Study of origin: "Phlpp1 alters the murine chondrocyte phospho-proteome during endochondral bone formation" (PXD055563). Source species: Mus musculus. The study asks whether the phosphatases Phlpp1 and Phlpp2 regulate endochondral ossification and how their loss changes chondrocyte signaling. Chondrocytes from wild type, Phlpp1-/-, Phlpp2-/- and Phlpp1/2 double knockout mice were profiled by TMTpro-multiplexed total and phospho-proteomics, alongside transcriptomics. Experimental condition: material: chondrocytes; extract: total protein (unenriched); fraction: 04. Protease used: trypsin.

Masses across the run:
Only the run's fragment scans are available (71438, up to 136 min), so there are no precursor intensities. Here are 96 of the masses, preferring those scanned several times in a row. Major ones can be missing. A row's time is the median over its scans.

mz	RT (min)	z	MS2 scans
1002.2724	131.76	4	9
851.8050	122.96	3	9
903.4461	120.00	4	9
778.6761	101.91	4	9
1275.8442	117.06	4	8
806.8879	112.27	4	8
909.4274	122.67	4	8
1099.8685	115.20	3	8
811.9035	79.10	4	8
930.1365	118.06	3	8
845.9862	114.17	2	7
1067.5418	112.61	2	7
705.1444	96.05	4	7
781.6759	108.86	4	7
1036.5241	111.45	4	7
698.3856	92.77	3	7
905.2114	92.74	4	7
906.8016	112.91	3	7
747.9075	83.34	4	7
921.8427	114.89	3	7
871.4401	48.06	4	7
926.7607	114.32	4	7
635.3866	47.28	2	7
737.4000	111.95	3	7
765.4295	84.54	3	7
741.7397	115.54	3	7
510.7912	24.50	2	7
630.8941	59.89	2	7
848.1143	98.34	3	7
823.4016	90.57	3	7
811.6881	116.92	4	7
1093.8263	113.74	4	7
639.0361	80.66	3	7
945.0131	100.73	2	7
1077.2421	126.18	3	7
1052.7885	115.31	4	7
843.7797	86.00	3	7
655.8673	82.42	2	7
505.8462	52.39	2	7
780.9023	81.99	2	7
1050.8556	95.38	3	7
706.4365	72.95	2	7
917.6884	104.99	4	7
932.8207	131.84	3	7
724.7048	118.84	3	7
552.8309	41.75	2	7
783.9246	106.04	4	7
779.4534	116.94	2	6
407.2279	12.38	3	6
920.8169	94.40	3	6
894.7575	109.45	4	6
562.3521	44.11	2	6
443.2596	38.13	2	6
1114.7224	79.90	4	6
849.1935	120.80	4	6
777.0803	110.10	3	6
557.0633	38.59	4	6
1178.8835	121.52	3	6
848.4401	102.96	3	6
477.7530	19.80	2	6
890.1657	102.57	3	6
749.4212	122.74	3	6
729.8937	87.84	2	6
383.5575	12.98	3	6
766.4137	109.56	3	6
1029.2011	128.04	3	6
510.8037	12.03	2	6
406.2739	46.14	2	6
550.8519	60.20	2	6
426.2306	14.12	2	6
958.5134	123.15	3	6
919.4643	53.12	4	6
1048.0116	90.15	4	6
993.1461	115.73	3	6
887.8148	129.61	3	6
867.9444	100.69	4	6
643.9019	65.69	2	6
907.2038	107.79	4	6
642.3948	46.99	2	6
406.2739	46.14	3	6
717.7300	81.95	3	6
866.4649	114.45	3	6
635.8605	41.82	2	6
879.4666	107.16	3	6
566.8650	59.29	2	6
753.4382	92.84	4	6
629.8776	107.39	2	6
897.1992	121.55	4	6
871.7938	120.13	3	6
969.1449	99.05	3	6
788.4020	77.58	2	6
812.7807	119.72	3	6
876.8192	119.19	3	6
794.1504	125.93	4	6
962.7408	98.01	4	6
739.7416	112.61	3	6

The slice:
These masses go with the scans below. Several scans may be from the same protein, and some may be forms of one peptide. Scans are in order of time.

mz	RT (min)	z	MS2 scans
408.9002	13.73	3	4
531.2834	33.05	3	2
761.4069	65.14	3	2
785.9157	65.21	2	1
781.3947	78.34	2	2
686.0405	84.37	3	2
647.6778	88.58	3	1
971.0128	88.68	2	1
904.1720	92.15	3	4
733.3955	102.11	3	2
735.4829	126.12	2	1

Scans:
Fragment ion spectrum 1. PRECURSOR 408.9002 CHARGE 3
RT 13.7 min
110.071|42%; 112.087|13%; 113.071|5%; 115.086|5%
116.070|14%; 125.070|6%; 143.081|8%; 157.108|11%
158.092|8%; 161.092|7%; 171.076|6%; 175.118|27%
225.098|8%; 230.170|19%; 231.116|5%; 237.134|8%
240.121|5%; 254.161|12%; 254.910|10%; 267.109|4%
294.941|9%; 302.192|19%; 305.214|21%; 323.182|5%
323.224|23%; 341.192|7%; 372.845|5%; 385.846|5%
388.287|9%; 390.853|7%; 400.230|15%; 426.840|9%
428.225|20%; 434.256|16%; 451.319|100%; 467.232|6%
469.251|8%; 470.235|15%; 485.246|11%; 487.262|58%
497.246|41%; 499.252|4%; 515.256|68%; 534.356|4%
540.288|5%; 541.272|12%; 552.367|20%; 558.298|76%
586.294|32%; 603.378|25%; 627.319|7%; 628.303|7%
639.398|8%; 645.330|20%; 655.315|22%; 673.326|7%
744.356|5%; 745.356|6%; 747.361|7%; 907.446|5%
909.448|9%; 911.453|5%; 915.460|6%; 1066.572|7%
Assignment: RPSSSASTK(+304.21)
Assignment confidence: 0.99
Assigned peaks:
110.071|42% n/a; 112.087|13% immonium R-NH3; 113.071|5% n/a; 115.086|5% n/a
116.070|14% n/a; 125.070|6% n/a; 143.081|8% n/a; 157.108|11% n/a
158.092|8% n/a; 161.092|7% n/a; 171.076|6% n/a; 175.118|27% n/a
225.098|8% n/a; 230.170|19% n/a; 231.116|5% n/a; 237.134|8% b2-NH3
240.121|5% n/a; 254.161|12% b2; 254.910|10% n/a; 267.109|4% n/a
294.941|9% n/a; 302.192|19% n/a; 305.214|21% tag ion; 323.182|5% b3-H2O
323.224|23% n/a; 341.192|7% b3; 372.845|5% n/a; 385.846|5% n/a
388.287|9% n/a; 390.853|7% n/a; 400.230|15% a4; 426.840|9% n/a
428.225|20% b4; 434.256|16% n/a; 451.319|100% y1; 467.232|6% n/a
469.251|8% n/a; 470.235|15% n/a; 485.246|11% n/a; 487.262|58% a5
497.246|41% b5-H2O; 499.252|4% n/a; 515.256|68% b5; 534.356|4% y2-H2O
540.288|5% n/a; 541.272|12% n/a; 552.367|20% y2; 558.298|76% a6
586.294|32% b6; 603.378|25% n/a; 627.319|7% n/a; 628.303|7% n/a
639.398|8% y3; 645.330|20% a7; 655.315|22% b7-H2O; 673.326|7% b7
744.356|5% n/a; 745.356|6% n/a; 747.361|7% n/a; 907.446|5% n/a
909.448|9% n/a; 911.453|5% n/a; 915.460|6% n/a; 1066.572|7% n/a

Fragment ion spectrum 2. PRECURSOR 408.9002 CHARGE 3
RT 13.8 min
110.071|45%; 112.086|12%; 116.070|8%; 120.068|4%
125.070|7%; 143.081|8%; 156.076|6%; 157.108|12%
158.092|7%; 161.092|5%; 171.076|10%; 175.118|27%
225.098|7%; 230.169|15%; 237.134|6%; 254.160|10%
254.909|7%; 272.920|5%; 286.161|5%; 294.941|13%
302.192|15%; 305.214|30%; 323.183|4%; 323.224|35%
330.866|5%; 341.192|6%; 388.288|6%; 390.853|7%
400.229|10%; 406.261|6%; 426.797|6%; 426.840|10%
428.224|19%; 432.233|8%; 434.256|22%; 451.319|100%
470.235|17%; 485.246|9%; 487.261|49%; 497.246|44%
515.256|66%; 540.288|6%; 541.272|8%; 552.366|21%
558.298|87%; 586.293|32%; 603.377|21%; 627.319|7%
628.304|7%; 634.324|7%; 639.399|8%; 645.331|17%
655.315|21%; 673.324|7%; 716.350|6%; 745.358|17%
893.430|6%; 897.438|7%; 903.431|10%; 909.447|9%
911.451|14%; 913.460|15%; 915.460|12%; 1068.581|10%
The same precursor as scan 1 and at about the same time. The peaks in common include that scan's b3, b4, b5, b6, b7, y1, y2 and y3.
Assignment: RPSSSASTK(+304.21)
Assignment confidence: 0.99
Assigned peaks:
110.071|45% n/a; 112.086|12% immonium R-NH3; 116.070|8% n/a; 120.068|4% n/a
125.070|7% n/a; 143.081|8% n/a; 156.076|6% n/a; 157.108|12% n/a
158.092|7% n/a; 161.092|5% n/a; 171.076|10% n/a; 175.118|27% n/a
225.098|7% n/a; 230.169|15% n/a; 237.134|6% b2-NH3; 254.160|10% b2
254.909|7% n/a; 272.920|5% n/a; 286.161|5% n/a; 294.941|13% n/a
302.192|15% n/a; 305.214|30% tag ion; 323.183|4% b3-H2O; 323.224|35% n/a
330.866|5% n/a; 341.192|6% b3; 388.288|6% n/a; 390.853|7% n/a
400.229|10% a4; 406.261|6% n/a; 426.797|6% n/a; 426.840|10% n/a
428.224|19% b4; 432.233|8% n/a; 434.256|22% n/a; 451.319|100% y1
470.235|17% n/a; 485.246|9% n/a; 487.261|49% a5; 497.246|44% b5-H2O
515.256|66% b5; 540.288|6% n/a; 541.272|8% n/a; 552.366|21% y2
558.298|87% a6; 586.293|32% b6; 603.377|21% n/a; 627.319|7% n/a
628.304|7% n/a; 634.324|7% n/a; 639.399|8% y3; 645.331|17% a7
655.315|21% b7-H2O; 673.324|7% b7; 716.350|6% n/a; 745.358|17% n/a
893.430|6% n/a; 897.438|7% n/a; 903.431|10% n/a; 909.447|9% n/a
911.451|14% n/a; 913.460|15% n/a; 915.460|12% n/a; 1068.581|10% y8

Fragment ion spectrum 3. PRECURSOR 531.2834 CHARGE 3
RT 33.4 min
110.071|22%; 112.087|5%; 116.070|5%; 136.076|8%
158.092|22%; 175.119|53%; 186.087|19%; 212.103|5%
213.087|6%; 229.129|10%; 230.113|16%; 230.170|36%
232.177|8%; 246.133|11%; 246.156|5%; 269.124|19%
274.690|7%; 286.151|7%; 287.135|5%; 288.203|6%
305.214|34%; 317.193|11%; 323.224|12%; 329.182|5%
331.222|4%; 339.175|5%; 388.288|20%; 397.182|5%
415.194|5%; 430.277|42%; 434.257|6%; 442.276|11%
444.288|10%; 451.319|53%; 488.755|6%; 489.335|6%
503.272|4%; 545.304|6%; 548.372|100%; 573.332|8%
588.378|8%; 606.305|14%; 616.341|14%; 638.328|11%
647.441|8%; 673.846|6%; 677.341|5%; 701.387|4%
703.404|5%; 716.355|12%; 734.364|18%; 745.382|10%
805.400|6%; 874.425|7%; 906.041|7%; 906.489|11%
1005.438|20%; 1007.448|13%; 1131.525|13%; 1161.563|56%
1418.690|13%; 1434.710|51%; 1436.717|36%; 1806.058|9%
Assignment: (+304.21)-REQEEADIAAR
Assignment confidence: 0.99
Assigned peaks:
110.071|22% n/a; 112.087|5% immonium R-NH3; 116.070|5% n/a; 136.076|8% n/a
158.092|22% y1-NH3; 175.119|53% y1; 186.087|19% n/a; 212.103|5% n/a
213.087|6% n/a; 229.129|10% y2-NH3; 230.113|16% n/a; 230.170|36% n/a
232.177|8% n/a; 246.133|11% n/a; 246.156|5% y2; 269.124|19% n/a
274.690|7% n/a; 286.151|7% n/a; 287.135|5% n/a; 288.203|6% n/a
305.214|34% tag ion; 317.193|11% y3; 323.224|12% n/a; 329.182|5% n/a
331.222|4% n/a; 339.175|5% n/a; 388.288|20% n/a; 397.182|5% n/a
415.194|5% n/a; 430.277|42% y4; 434.257|6% n/a; 442.276|11% n/a
444.288|10% n/a; 451.319|53% n/a; 488.755|6% b5²⁺; 489.335|6% n/a
503.272|4% n/a; 545.304|6% y5; 548.372|100% n/a; 573.332|8% b2-NH3
588.378|8% n/a; 606.305|14% n/a; 616.341|14% y6; 638.328|11% b8²⁺
647.441|8% n/a; 673.846|6% b9²⁺; 677.341|5% n/a; 701.387|4% b3-NH3
703.404|5% n/a; 716.355|12% n/a; 734.364|18% n/a; 745.382|10% y7
805.400|6% n/a; 874.425|7% y8; 906.041|7% n/a; 906.489|11% n/a
1005.438|20% n/a; 1007.448|13% n/a; 1131.525|13% y10; 1161.563|56% n/a
1418.690|13% n/a; 1434.710|51% n/a; 1436.717|36% n/a; 1806.058|9% n/a

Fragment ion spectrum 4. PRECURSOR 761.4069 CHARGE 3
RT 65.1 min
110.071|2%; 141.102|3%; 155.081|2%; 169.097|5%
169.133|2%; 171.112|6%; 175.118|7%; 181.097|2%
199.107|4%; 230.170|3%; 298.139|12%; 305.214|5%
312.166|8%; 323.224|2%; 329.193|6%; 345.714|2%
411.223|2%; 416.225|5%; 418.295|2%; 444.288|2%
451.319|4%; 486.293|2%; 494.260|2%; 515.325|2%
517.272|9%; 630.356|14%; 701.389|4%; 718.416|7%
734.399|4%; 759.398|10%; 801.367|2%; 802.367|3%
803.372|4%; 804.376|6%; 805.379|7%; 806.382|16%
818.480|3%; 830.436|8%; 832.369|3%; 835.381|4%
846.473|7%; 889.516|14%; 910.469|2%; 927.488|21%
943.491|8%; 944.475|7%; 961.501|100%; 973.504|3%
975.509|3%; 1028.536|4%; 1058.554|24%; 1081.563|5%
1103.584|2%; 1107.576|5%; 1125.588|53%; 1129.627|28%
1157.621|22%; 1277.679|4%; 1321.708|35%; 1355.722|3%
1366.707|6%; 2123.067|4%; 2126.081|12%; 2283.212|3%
Assignment: (+304.21)-RAGEQDPVPTPAELTSPGR
Assignment confidence: 0.99
Assigned peaks:
110.071|2% n/a; 141.102|3% int(PA-CO); 155.081|2% int(PG); 169.097|5% int(PA)
169.133|2% n/a; 171.112|6% int(PT-CO); 175.118|7% y1; 181.097|2% int(PT-H2O)
199.107|4% int(PT); 230.170|3% n/a; 298.139|12% int(PAE); 305.214|5% tag ion
312.166|8% y3-NH3; 323.224|2% n/a; 329.193|6% y3; 345.714|2% n/a
411.223|2% int(PAEL); 416.225|5% y4; 418.295|2% n/a; 444.288|2% n/a
451.319|4% n/a; 486.293|2% n/a; 494.260|2% n/a; 515.325|2% b2-NH3
517.272|9% y5; 630.356|14% y6; 701.389|4% b4-NH3; 718.416|7% b4
734.399|4% n/a; 759.398|10% y7; 801.367|2% n/a; 802.367|3% n/a
803.372|4% n/a; 804.376|6% n/a; 805.379|7% n/a; 806.382|16% n/a
818.480|3% a5; 830.436|8% y8; 832.369|3% n/a; 835.381|4% n/a
846.473|7% b5; 889.516|14% n/a; 910.469|2% y9-NH3; 927.488|21% y9
943.491|8% b6-H2O; 944.475|7% b6-NH3; 961.501|100% b6; 973.504|3% n/a
975.509|3% n/a; 1028.536|4% y10; 1058.554|24% b7; 1081.563|5% n/a
1103.584|2% n/a; 1107.576|5% y11-H2O; 1125.588|53% y11; 1129.627|28% a8
1157.621|22% b8; 1277.679|4% n/a; 1321.708|35% y13; 1355.722|3% b10
1366.707|6% n/a; 2123.067|4% n/a; 2126.081|12% n/a; 2283.212|3% n/a

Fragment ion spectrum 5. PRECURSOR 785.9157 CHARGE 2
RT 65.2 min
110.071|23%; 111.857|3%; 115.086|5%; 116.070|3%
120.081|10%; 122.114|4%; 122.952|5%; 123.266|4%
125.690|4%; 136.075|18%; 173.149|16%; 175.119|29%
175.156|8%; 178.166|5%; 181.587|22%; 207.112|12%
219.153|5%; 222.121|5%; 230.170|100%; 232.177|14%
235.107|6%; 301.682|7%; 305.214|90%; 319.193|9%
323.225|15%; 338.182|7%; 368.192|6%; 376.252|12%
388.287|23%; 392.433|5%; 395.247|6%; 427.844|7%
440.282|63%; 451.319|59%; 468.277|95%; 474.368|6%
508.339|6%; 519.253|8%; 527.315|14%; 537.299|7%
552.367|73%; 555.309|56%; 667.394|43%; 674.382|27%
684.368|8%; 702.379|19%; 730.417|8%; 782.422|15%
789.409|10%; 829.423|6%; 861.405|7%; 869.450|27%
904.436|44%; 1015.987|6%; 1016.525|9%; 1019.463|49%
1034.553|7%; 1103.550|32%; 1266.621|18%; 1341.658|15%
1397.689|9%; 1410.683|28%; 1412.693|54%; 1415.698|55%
Assignment: (+304.21)-YSFSDDTK(+304.21)
Assignment confidence: 0.99
Assigned peaks:
110.071|23% n/a; 111.857|3% n/a; 115.086|5% n/a; 116.070|3% n/a
120.081|10% immonium F; 122.114|4% n/a; 122.952|5% n/a; 123.266|4% n/a
125.690|4% n/a; 136.075|18% immonium Y; 173.149|16% n/a; 175.119|29% n/a
175.156|8% n/a; 178.166|5% n/a; 181.587|22% n/a; 207.112|12% int(SF-CO)
219.153|5% n/a; 222.121|5% n/a; 230.170|100% n/a; 232.177|14% n/a
235.107|6% int(SF); 301.682|7% n/a; 305.214|90% tag ion; 319.193|9% n/a
323.225|15% n/a; 338.182|7% n/a; 368.192|6% n/a; 376.252|12% n/a
388.287|23% n/a; 392.433|5% n/a; 395.247|6% n/a; 427.844|7% n/a
440.282|63% a1; 451.319|59% y1; 468.277|95% b1; 474.368|6% n/a
508.339|6% n/a; 519.253|8% n/a; 527.315|14% a2; 537.299|7% b2-H2O
552.367|73% y2; 555.309|56% b2; 667.394|43% y3; 674.382|27% a3
684.368|8% b3-H2O; 702.379|19% b3; 730.417|8% n/a; 782.422|15% y4
789.409|10% b4; 829.423|6% n/a; 861.405|7% n/a; 869.450|27% y5
904.436|44% b5; 1015.987|6% n/a; 1016.525|9% y6; 1019.463|49% b6
1034.553|7% n/a; 1103.550|32% y7; 1266.621|18% n/a; 1341.658|15% n/a
1397.689|9% n/a; 1410.683|28% n/a; 1412.693|54% n/a; 1415.698|55% n/a

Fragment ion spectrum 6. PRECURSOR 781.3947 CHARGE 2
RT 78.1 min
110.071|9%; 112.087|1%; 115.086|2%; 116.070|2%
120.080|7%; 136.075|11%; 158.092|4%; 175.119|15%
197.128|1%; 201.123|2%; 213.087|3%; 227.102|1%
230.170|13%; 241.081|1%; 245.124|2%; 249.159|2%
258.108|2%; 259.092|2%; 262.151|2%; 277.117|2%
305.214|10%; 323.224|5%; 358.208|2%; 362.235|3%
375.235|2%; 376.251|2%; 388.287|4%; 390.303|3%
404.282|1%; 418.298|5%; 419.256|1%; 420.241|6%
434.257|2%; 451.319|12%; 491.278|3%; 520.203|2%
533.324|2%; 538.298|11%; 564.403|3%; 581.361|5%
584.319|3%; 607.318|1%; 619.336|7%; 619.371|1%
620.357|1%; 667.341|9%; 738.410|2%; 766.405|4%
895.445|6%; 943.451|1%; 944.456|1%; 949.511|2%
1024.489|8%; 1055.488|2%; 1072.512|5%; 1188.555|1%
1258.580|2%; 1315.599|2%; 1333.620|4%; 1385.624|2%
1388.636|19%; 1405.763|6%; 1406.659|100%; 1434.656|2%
Assignment: (+304.21)-GEQFEEYLSR
Assignment confidence: 0.99
Assigned peaks:
110.071|9% n/a; 112.087|1% immonium R-NH3; 115.086|2% n/a; 116.070|2% n/a
120.080|7% immonium F; 136.075|11% immonium Y; 158.092|4% y1-NH3; 175.119|15% y1
197.128|1% n/a; 201.123|2% n/a; 213.087|3% n/a; 227.102|1% n/a
230.170|13% n/a; 241.081|1% n/a; 245.124|2% y2-NH3; 249.159|2% n/a
258.108|2% n/a; 259.092|2% n/a; 262.151|2% y2; 277.117|2% n/a
305.214|10% tag ion; 323.224|5% n/a; 358.208|2% y3-NH3; 362.235|3% b1
375.235|2% y3; 376.251|2% n/a; 388.287|4% n/a; 390.303|3% n/a
404.282|1% n/a; 418.298|5% n/a; 419.256|1% n/a; 420.241|6% n/a
434.257|2% n/a; 451.319|12% n/a; 491.278|3% b2; 520.203|2% n/a
533.324|2% n/a; 538.298|11% y4; 564.403|3% n/a; 581.361|5% n/a
584.319|3% n/a; 607.318|1% n/a; 619.336|7% b3; 619.371|1% n/a
620.357|1% n/a; 667.341|9% y5; 738.410|2% a4; 766.405|4% b4
895.445|6% b5; 943.451|1% y7; 944.456|1% y7+i; 949.511|2% n/a
1024.489|8% b6; 1055.488|2% n/a; 1072.512|5% n/a; 1188.555|1% n/a
1258.580|2% n/a; 1315.599|2% n/a; 1333.620|4% n/a; 1385.624|2% n/a
1388.636|19% n/a; 1405.763|6% n/a; 1406.659|100% n/a; 1434.656|2% n/a

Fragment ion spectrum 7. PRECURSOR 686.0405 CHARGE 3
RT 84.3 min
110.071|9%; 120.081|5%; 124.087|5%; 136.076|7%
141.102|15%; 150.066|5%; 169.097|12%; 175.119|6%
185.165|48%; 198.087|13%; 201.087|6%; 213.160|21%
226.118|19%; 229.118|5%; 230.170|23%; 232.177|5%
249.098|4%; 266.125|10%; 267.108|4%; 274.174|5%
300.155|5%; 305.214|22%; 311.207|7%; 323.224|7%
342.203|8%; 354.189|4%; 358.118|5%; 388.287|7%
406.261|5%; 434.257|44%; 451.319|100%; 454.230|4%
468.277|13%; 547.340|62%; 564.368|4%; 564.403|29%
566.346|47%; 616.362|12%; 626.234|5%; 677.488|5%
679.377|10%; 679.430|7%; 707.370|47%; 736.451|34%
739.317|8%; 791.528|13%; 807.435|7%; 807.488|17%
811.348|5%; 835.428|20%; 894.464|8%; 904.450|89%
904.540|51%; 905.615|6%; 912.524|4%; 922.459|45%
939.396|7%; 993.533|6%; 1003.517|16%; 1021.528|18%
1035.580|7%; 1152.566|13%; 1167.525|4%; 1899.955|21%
Assignment: (+304.21)-ELC(+57.02)QSVMPAGIDK(+304.21)
Assignment confidence: 0.99
Assigned peaks:
110.071|9% n/a; 120.081|5% n/a; 124.087|5% n/a; 136.076|7% n/a
141.102|15% int(PA-CO); 150.066|5% n/a; 169.097|12% int(PA); 175.119|6% n/a
185.165|48% n/a; 198.087|13% n/a; 201.087|6% n/a; 213.160|21% n/a
226.118|19% int(PAG); 229.118|5% int(ID); 230.170|23% n/a; 232.177|5% n/a
249.098|4% n/a; 266.125|10% n/a; 267.108|4% n/a; 274.174|5% n/a
300.155|5% n/a; 305.214|22% tag ion; 311.207|7% n/a; 323.224|7% n/a
342.203|8% n/a; 354.189|4% n/a; 358.118|5% n/a; 388.287|7% n/a
406.261|5% a1; 434.257|44% b1; 451.319|100% y1; 454.230|4% int(PAGID)
468.277|13% n/a; 547.340|62% b2; 564.368|4% n/a; 564.403|29% n/a
566.346|47% y2; 616.362|12% n/a; 626.234|5% n/a; 677.488|5% n/a
679.377|10% a3; 679.430|7% y3; 707.370|47% b3; 736.451|34% y4
739.317|8% n/a; 791.528|13% n/a; 807.435|7% a4; 807.488|17% y5
811.348|5% n/a; 835.428|20% b4; 894.464|8% a5; 904.450|89% b5-H2O
904.540|51% y6; 905.615|6% n/a; 912.524|4% n/a; 922.459|45% b5
939.396|7% n/a; 993.533|6% a6; 1003.517|16% b6-H2O; 1021.528|18% b6
1035.580|7% y7; 1152.566|13% b7; 1167.525|4% n/a; 1899.955|21% n/a

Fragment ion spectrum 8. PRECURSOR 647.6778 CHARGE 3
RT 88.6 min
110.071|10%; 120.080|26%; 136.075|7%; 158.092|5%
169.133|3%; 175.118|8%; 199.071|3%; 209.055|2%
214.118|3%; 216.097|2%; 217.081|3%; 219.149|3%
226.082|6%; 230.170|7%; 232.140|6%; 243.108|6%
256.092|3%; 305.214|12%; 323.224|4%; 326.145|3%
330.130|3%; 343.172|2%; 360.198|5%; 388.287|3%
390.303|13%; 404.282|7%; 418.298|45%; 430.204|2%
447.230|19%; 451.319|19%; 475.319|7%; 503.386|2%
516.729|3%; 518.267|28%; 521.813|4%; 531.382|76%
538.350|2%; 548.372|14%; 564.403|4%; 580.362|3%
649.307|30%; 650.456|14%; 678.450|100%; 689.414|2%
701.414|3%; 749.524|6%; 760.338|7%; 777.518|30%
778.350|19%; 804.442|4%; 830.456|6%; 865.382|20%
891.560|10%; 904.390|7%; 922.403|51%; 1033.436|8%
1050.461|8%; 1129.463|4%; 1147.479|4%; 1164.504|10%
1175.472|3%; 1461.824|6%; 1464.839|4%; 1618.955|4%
Assignment: (+304.21)-ILFVNQGSEMASQGR
Assignment confidence: 0.99
Assigned peaks:
110.071|10% n/a; 120.080|26% immonium F; 136.075|7% n/a; 158.092|5% y1-NH3
169.133|3% n/a; 175.118|8% y1; 199.071|3% int(SE-H2O); 209.055|2% n/a
214.118|3% int(VN); 216.097|2% int(SQ); 217.081|3% int(SE); 219.149|3% n/a
226.082|6% n/a; 230.170|7% n/a; 232.140|6% y2; 243.108|6% int(NQ)
256.092|3% n/a; 305.214|12% tag ion; 323.224|4% n/a; 326.145|3% n/a
330.130|3% n/a; 343.172|2% y3-NH3; 360.198|5% y3; 388.287|3% n/a
390.303|13% a1; 404.282|7% n/a; 418.298|45% b1; 430.204|2% y4-NH3
447.230|19% y4; 451.319|19% n/a; 475.319|7% n/a; 503.386|2% a2
516.729|3% y10-H2O²⁺; 518.267|28% y5; 521.813|4% n/a; 531.382|76% b2
538.350|2% n/a; 548.372|14% n/a; 564.403|4% n/a; 580.362|3% n/a
649.307|30% y6; 650.456|14% a3; 678.450|100% b3; 689.414|2% n/a
701.414|3% n/a; 749.524|6% a4; 760.338|7% y7-H2O; 777.518|30% b4
778.350|19% y7; 804.442|4% n/a; 830.456|6% n/a; 865.382|20% y8
891.560|10% b5; 904.390|7% y9-H2O; 922.403|51% y9; 1033.436|8% y10-NH3
1050.461|8% y10; 1129.463|4% n/a; 1147.479|4% y11-NH3; 1164.504|10% y11
1175.472|3% n/a; 1461.824|6% n/a; 1464.839|4% n/a; 1618.955|4% n/a

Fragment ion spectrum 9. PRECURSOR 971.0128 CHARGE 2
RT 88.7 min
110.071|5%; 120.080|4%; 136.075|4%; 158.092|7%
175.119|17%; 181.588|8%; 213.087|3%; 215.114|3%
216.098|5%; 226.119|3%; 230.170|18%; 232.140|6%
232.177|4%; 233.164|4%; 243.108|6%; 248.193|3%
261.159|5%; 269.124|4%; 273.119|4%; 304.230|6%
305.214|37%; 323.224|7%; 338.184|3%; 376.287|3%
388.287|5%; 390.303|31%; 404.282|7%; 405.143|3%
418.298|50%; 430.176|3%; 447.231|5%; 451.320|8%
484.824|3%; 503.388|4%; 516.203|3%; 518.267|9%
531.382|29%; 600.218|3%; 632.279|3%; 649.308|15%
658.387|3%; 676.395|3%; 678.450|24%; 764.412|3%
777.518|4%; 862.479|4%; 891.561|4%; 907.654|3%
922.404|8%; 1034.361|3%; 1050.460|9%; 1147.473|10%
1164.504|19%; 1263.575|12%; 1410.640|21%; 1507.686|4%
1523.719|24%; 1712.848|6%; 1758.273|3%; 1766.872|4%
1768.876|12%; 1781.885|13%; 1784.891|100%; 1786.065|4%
Same neutral mass as scan 8, in a different charge state and at about the same time. Recurring here: that scan's y1, y2, y4, y5, y6, y9, y10 and y11.
Assignment: (+304.21)-ILFVNQGSEMASQGR
Assignment confidence: 0.99
Assigned peaks:
110.071|5% n/a; 120.080|4% immonium F; 136.075|4% n/a; 158.092|7% y1-NH3
175.119|17% y1; 181.588|8% n/a; 213.087|3% n/a; 215.114|3% y2-NH3
216.098|5% int(SQ); 226.119|3% n/a; 230.170|18% n/a; 232.140|6% y2
232.177|4% n/a; 233.164|4% int(LF-CO); 243.108|6% int(NQ); 248.193|3% n/a
261.159|5% int(LF); 269.124|4% n/a; 273.119|4% int(QGS); 304.230|6% n/a
305.214|37% tag ion; 323.224|7% n/a; 338.184|3% n/a; 376.287|3% n/a
388.287|5% n/a; 390.303|31% a1; 404.282|7% n/a; 405.143|3% int(GSEM)
418.298|50% b1; 430.176|3% n/a; 447.231|5% y4; 451.320|8% n/a
484.824|3% n/a; 503.388|4% a2; 516.203|3% n/a; 518.267|9% y5
531.382|29% b2; 600.218|3% n/a; 632.279|3% n/a; 649.308|15% y6
658.387|3% n/a; 676.395|3% n/a; 678.450|24% b3; 764.412|3% n/a
777.518|4% b4; 862.479|4% n/a; 891.561|4% b5; 907.654|3% n/a
922.404|8% y9; 1034.361|3% n/a; 1050.460|9% y10; 1147.473|10% y11-NH3
1164.504|19% y11; 1263.575|12% y12; 1410.640|21% y13; 1507.686|4% n/a
1523.719|24% y14; 1712.848|6% n/a; 1758.273|3% n/a; 1766.872|4% n/a
1768.876|12% n/a; 1781.885|13% n/a; 1784.891|100% n/a; 1786.065|4% n/a

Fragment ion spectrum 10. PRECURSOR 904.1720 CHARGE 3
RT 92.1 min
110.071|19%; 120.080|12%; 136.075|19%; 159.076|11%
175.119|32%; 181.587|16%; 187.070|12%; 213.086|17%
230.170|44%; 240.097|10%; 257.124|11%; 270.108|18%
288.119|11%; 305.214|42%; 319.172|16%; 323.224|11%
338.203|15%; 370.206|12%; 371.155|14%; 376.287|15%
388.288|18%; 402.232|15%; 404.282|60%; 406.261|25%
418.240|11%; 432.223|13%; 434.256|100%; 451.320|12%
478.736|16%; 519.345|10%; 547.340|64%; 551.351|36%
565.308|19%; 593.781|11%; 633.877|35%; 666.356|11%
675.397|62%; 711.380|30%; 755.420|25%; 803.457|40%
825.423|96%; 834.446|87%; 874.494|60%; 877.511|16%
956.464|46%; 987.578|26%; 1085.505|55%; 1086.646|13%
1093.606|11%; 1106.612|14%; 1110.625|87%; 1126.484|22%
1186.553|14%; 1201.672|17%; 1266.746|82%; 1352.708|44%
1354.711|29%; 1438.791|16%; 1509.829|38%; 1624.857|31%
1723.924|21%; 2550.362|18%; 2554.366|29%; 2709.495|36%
Assignment: (+304.21)-EIQQALVDAGDK(+304.21)PATFVGSR
Assignment confidence: 0.99
Assigned peaks:
110.071|19% n/a; 120.080|12% immonium F; 136.075|19% n/a; 159.076|11% int(DA-CO)
175.119|32% y1; 181.587|16% n/a; 187.070|12% int(DA); 213.086|17% n/a
230.170|44% n/a; 240.097|10% n/a; 257.124|11% int(QQ); 270.108|18% n/a
288.119|11% n/a; 305.214|42% tag ion; 319.172|16% y3; 323.224|11% n/a
338.203|15% n/a; 370.206|12% int(IQQ); 371.155|14% n/a; 376.287|15% n/a
388.288|18% n/a; 402.232|15% n/a; 404.282|60% n/a; 406.261|25% a1
418.240|11% y4; 432.223|13% n/a; 434.256|100% b1; 451.320|12% n/a
478.736|16% n/a; 519.345|10% a2; 547.340|64% b2; 551.351|36% n/a
565.308|19% y5; 593.781|11% n/a; 633.877|35% y9²⁺; 666.356|11% y6
675.397|62% b3; 711.380|30% n/a; 755.420|25% y12²⁺; 803.457|40% b4
825.423|96% n/a; 834.446|87% y8; 874.494|60% b5; 877.511|16% n/a
956.464|46% n/a; 987.578|26% b6; 1085.505|55% n/a; 1086.646|13% b7
1093.606|11% n/a; 1106.612|14% n/a; 1110.625|87% n/a; 1126.484|22% n/a
1186.553|14% n/a; 1201.672|17% b8; 1266.746|82% y9; 1352.708|44% n/a
1354.711|29% n/a; 1438.791|16% y11; 1509.829|38% y12; 1624.857|31% y13
1723.924|21% y14; 2550.362|18% n/a; 2554.366|29% n/a; 2709.495|36% n/a

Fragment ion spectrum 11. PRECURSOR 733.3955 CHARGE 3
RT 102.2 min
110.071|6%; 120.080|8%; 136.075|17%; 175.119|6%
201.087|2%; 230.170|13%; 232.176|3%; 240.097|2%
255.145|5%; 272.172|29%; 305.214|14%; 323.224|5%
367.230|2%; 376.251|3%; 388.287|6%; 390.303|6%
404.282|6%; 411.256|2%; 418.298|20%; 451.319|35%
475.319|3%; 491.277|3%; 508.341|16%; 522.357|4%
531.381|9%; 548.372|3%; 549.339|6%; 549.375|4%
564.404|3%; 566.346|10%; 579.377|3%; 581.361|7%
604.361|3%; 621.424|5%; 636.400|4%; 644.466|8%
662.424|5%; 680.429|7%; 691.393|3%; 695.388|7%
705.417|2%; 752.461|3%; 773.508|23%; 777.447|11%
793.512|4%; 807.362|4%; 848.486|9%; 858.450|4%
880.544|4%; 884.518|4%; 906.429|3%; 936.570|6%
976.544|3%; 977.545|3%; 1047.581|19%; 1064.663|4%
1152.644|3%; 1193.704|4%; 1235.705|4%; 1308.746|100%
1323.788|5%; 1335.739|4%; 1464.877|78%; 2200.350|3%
Assignment: (+304.21)-LLLEYTDTSYEDK(+304.21)
Assignment confidence: 0.99
Assigned peaks:
110.071|6% n/a; 120.080|8% n/a; 136.075|17% immonium Y; 175.119|6% n/a
201.087|2% n/a; 230.170|13% n/a; 232.176|3% n/a; 240.097|2% n/a
255.145|5% n/a; 272.172|29% n/a; 305.214|14% tag ion; 323.224|5% n/a
367.230|2% n/a; 376.251|3% n/a; 388.287|6% n/a; 390.303|6% a1
404.282|6% n/a; 411.256|2% n/a; 418.298|20% b1; 451.319|35% y1
475.319|3% n/a; 491.277|3% n/a; 508.341|16% n/a; 522.357|4% n/a
531.381|9% b2; 548.372|3% n/a; 549.339|6% n/a; 549.375|4% n/a
564.404|3% n/a; 566.346|10% y2; 579.377|3% n/a; 581.361|7% n/a
604.361|3% n/a; 621.424|5% n/a; 636.400|4% n/a; 644.466|8% b3
662.424|5% n/a; 680.429|7% n/a; 691.393|3% n/a; 695.388|7% y3
705.417|2% n/a; 752.461|3% n/a; 773.508|23% b4; 777.447|11% n/a
793.512|4% n/a; 807.362|4% n/a; 848.486|9% n/a; 858.450|4% y4
880.544|4% n/a; 884.518|4% n/a; 906.429|3% n/a; 936.570|6% b5
976.544|3% n/a; 977.545|3% n/a; 1047.581|19% n/a; 1064.663|4% n/a
1152.644|3% b7; 1193.704|4% n/a; 1235.705|4% n/a; 1308.746|100% n/a
1323.788|5% n/a; 1335.739|4% n/a; 1464.877|78% n/a; 2200.350|3% n/a
Probable second peptide in the scan: (+304.21)-IYVISLAEPR (2+), giving 175.119 y1, 272.172 y2, 581.361 b2, 680.429 b3, 793.512 b4, 880.544 b5, 884.518 y8, 1047.581 y9, 1064.663 b7, 1193.704 b8

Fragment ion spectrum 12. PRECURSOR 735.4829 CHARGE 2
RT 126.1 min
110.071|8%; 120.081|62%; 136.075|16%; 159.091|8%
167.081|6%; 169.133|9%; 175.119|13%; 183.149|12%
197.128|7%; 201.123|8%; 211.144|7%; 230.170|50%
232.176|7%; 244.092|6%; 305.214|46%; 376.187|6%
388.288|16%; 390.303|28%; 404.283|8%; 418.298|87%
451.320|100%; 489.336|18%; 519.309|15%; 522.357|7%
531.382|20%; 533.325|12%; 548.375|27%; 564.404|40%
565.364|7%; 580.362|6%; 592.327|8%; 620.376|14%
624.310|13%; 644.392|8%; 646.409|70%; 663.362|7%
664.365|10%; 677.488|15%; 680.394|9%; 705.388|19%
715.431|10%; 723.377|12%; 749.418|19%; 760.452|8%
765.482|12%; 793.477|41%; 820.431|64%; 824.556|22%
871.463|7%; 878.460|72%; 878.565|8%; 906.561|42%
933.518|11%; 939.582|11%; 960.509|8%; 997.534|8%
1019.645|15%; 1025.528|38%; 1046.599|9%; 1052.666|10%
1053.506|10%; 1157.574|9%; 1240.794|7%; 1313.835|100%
Assignment: (+304.21)-LLDFILK(+304.21)
Assignment confidence: 0.90
Assigned peaks:
110.071|8% n/a; 120.081|62% immonium F; 136.075|16% n/a; 159.091|8% n/a
167.081|6% n/a; 169.133|9% n/a; 175.119|13% n/a; 183.149|12% n/a
197.128|7% n/a; 201.123|8% n/a; 211.144|7% n/a; 230.170|50% n/a
232.176|7% n/a; 244.092|6% n/a; 305.214|46% tag ion; 376.187|6% int(LDF)
388.288|16% n/a; 390.303|28% a1; 404.283|8% n/a; 418.298|87% b1
451.320|100% y1; 489.336|18% n/a; 519.309|15% n/a; 522.357|7% n/a
531.382|20% b2; 533.325|12% n/a; 548.375|27% n/a; 564.404|40% y2
565.364|7% n/a; 580.362|6% n/a; 592.327|8% n/a; 620.376|14% n/a
624.310|13% n/a; 644.392|8% n/a; 646.409|70% b3; 663.362|7% n/a
664.365|10% n/a; 677.488|15% y3; 680.394|9% n/a; 705.388|19% n/a
715.431|10% n/a; 723.377|12% n/a; 749.418|19% n/a; 760.452|8% n/a
765.482|12% a4; 793.477|41% b4; 820.431|64% n/a; 824.556|22% y4
871.463|7% n/a; 878.460|72% n/a; 878.565|8% a5; 906.561|42% b5
933.518|11% n/a; 939.582|11% y5; 960.509|8% n/a; 997.534|8% n/a
1019.645|15% b6; 1025.528|38% n/a; 1046.599|9% n/a; 1052.666|10% y6
1053.506|10% n/a; 1157.574|9% n/a; 1240.794|7% n/a; 1313.835|100% n/a

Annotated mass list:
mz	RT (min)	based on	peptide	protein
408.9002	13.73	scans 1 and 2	RPSSSASTK(+304.21)	Sorbs1
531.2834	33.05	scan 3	(+304.21)-REQEEADIAAR	Sorbs1
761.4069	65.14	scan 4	(+304.21)-RAGEQDPVPTPAELTSPGR	Sorbs1
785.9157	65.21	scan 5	(+304.21)-YSFSDDTK(+304.21)	Sorbs1
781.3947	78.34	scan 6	(+304.21)-GEQFEEYLSR	Klhdc4
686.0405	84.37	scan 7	(+304.21)-ELC(+57.02)QSVMPAGIDK(+304.21)	Nup205
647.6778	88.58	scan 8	(+304.21)-ILFVNQGSEMASQGR	Ufsp2
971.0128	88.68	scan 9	(+304.21)-ILFVNQGSEMASQGR	Ufsp2
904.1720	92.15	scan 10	(+304.21)-EIQQALVDAGDK(+304.21)PATFVGSR	Ufsp2
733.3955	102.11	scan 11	(+304.21)-LLLEYTDTSYEDK(+304.21)	Gstm2
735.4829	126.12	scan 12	(+304.21)-LLDFILK(+304.21)	Nup205

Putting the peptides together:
- Scans 1, 2, 3, 4 and 5: 4 peptides of Sorbin and SH3 domain-containing protein 1 (Sorbs1, Q62417). These scans cover residues 170-188, 253-260, 468-476 and 1005-1015 of its 1290 residues.
- Scans 7 and 12: 2 peptides of MKIAA0225 protein (Nup205, Q6ZQG1). These scans cover residues 1462-1468 and 1913-1925 of its 2067 residues.
- Scans 8, 9 and 10: 2 peptides of Ufm1-specific protease 2 (Ufsp2, Q99K23). These scans cover residues 321-340 and 362-376 of its 461 residues.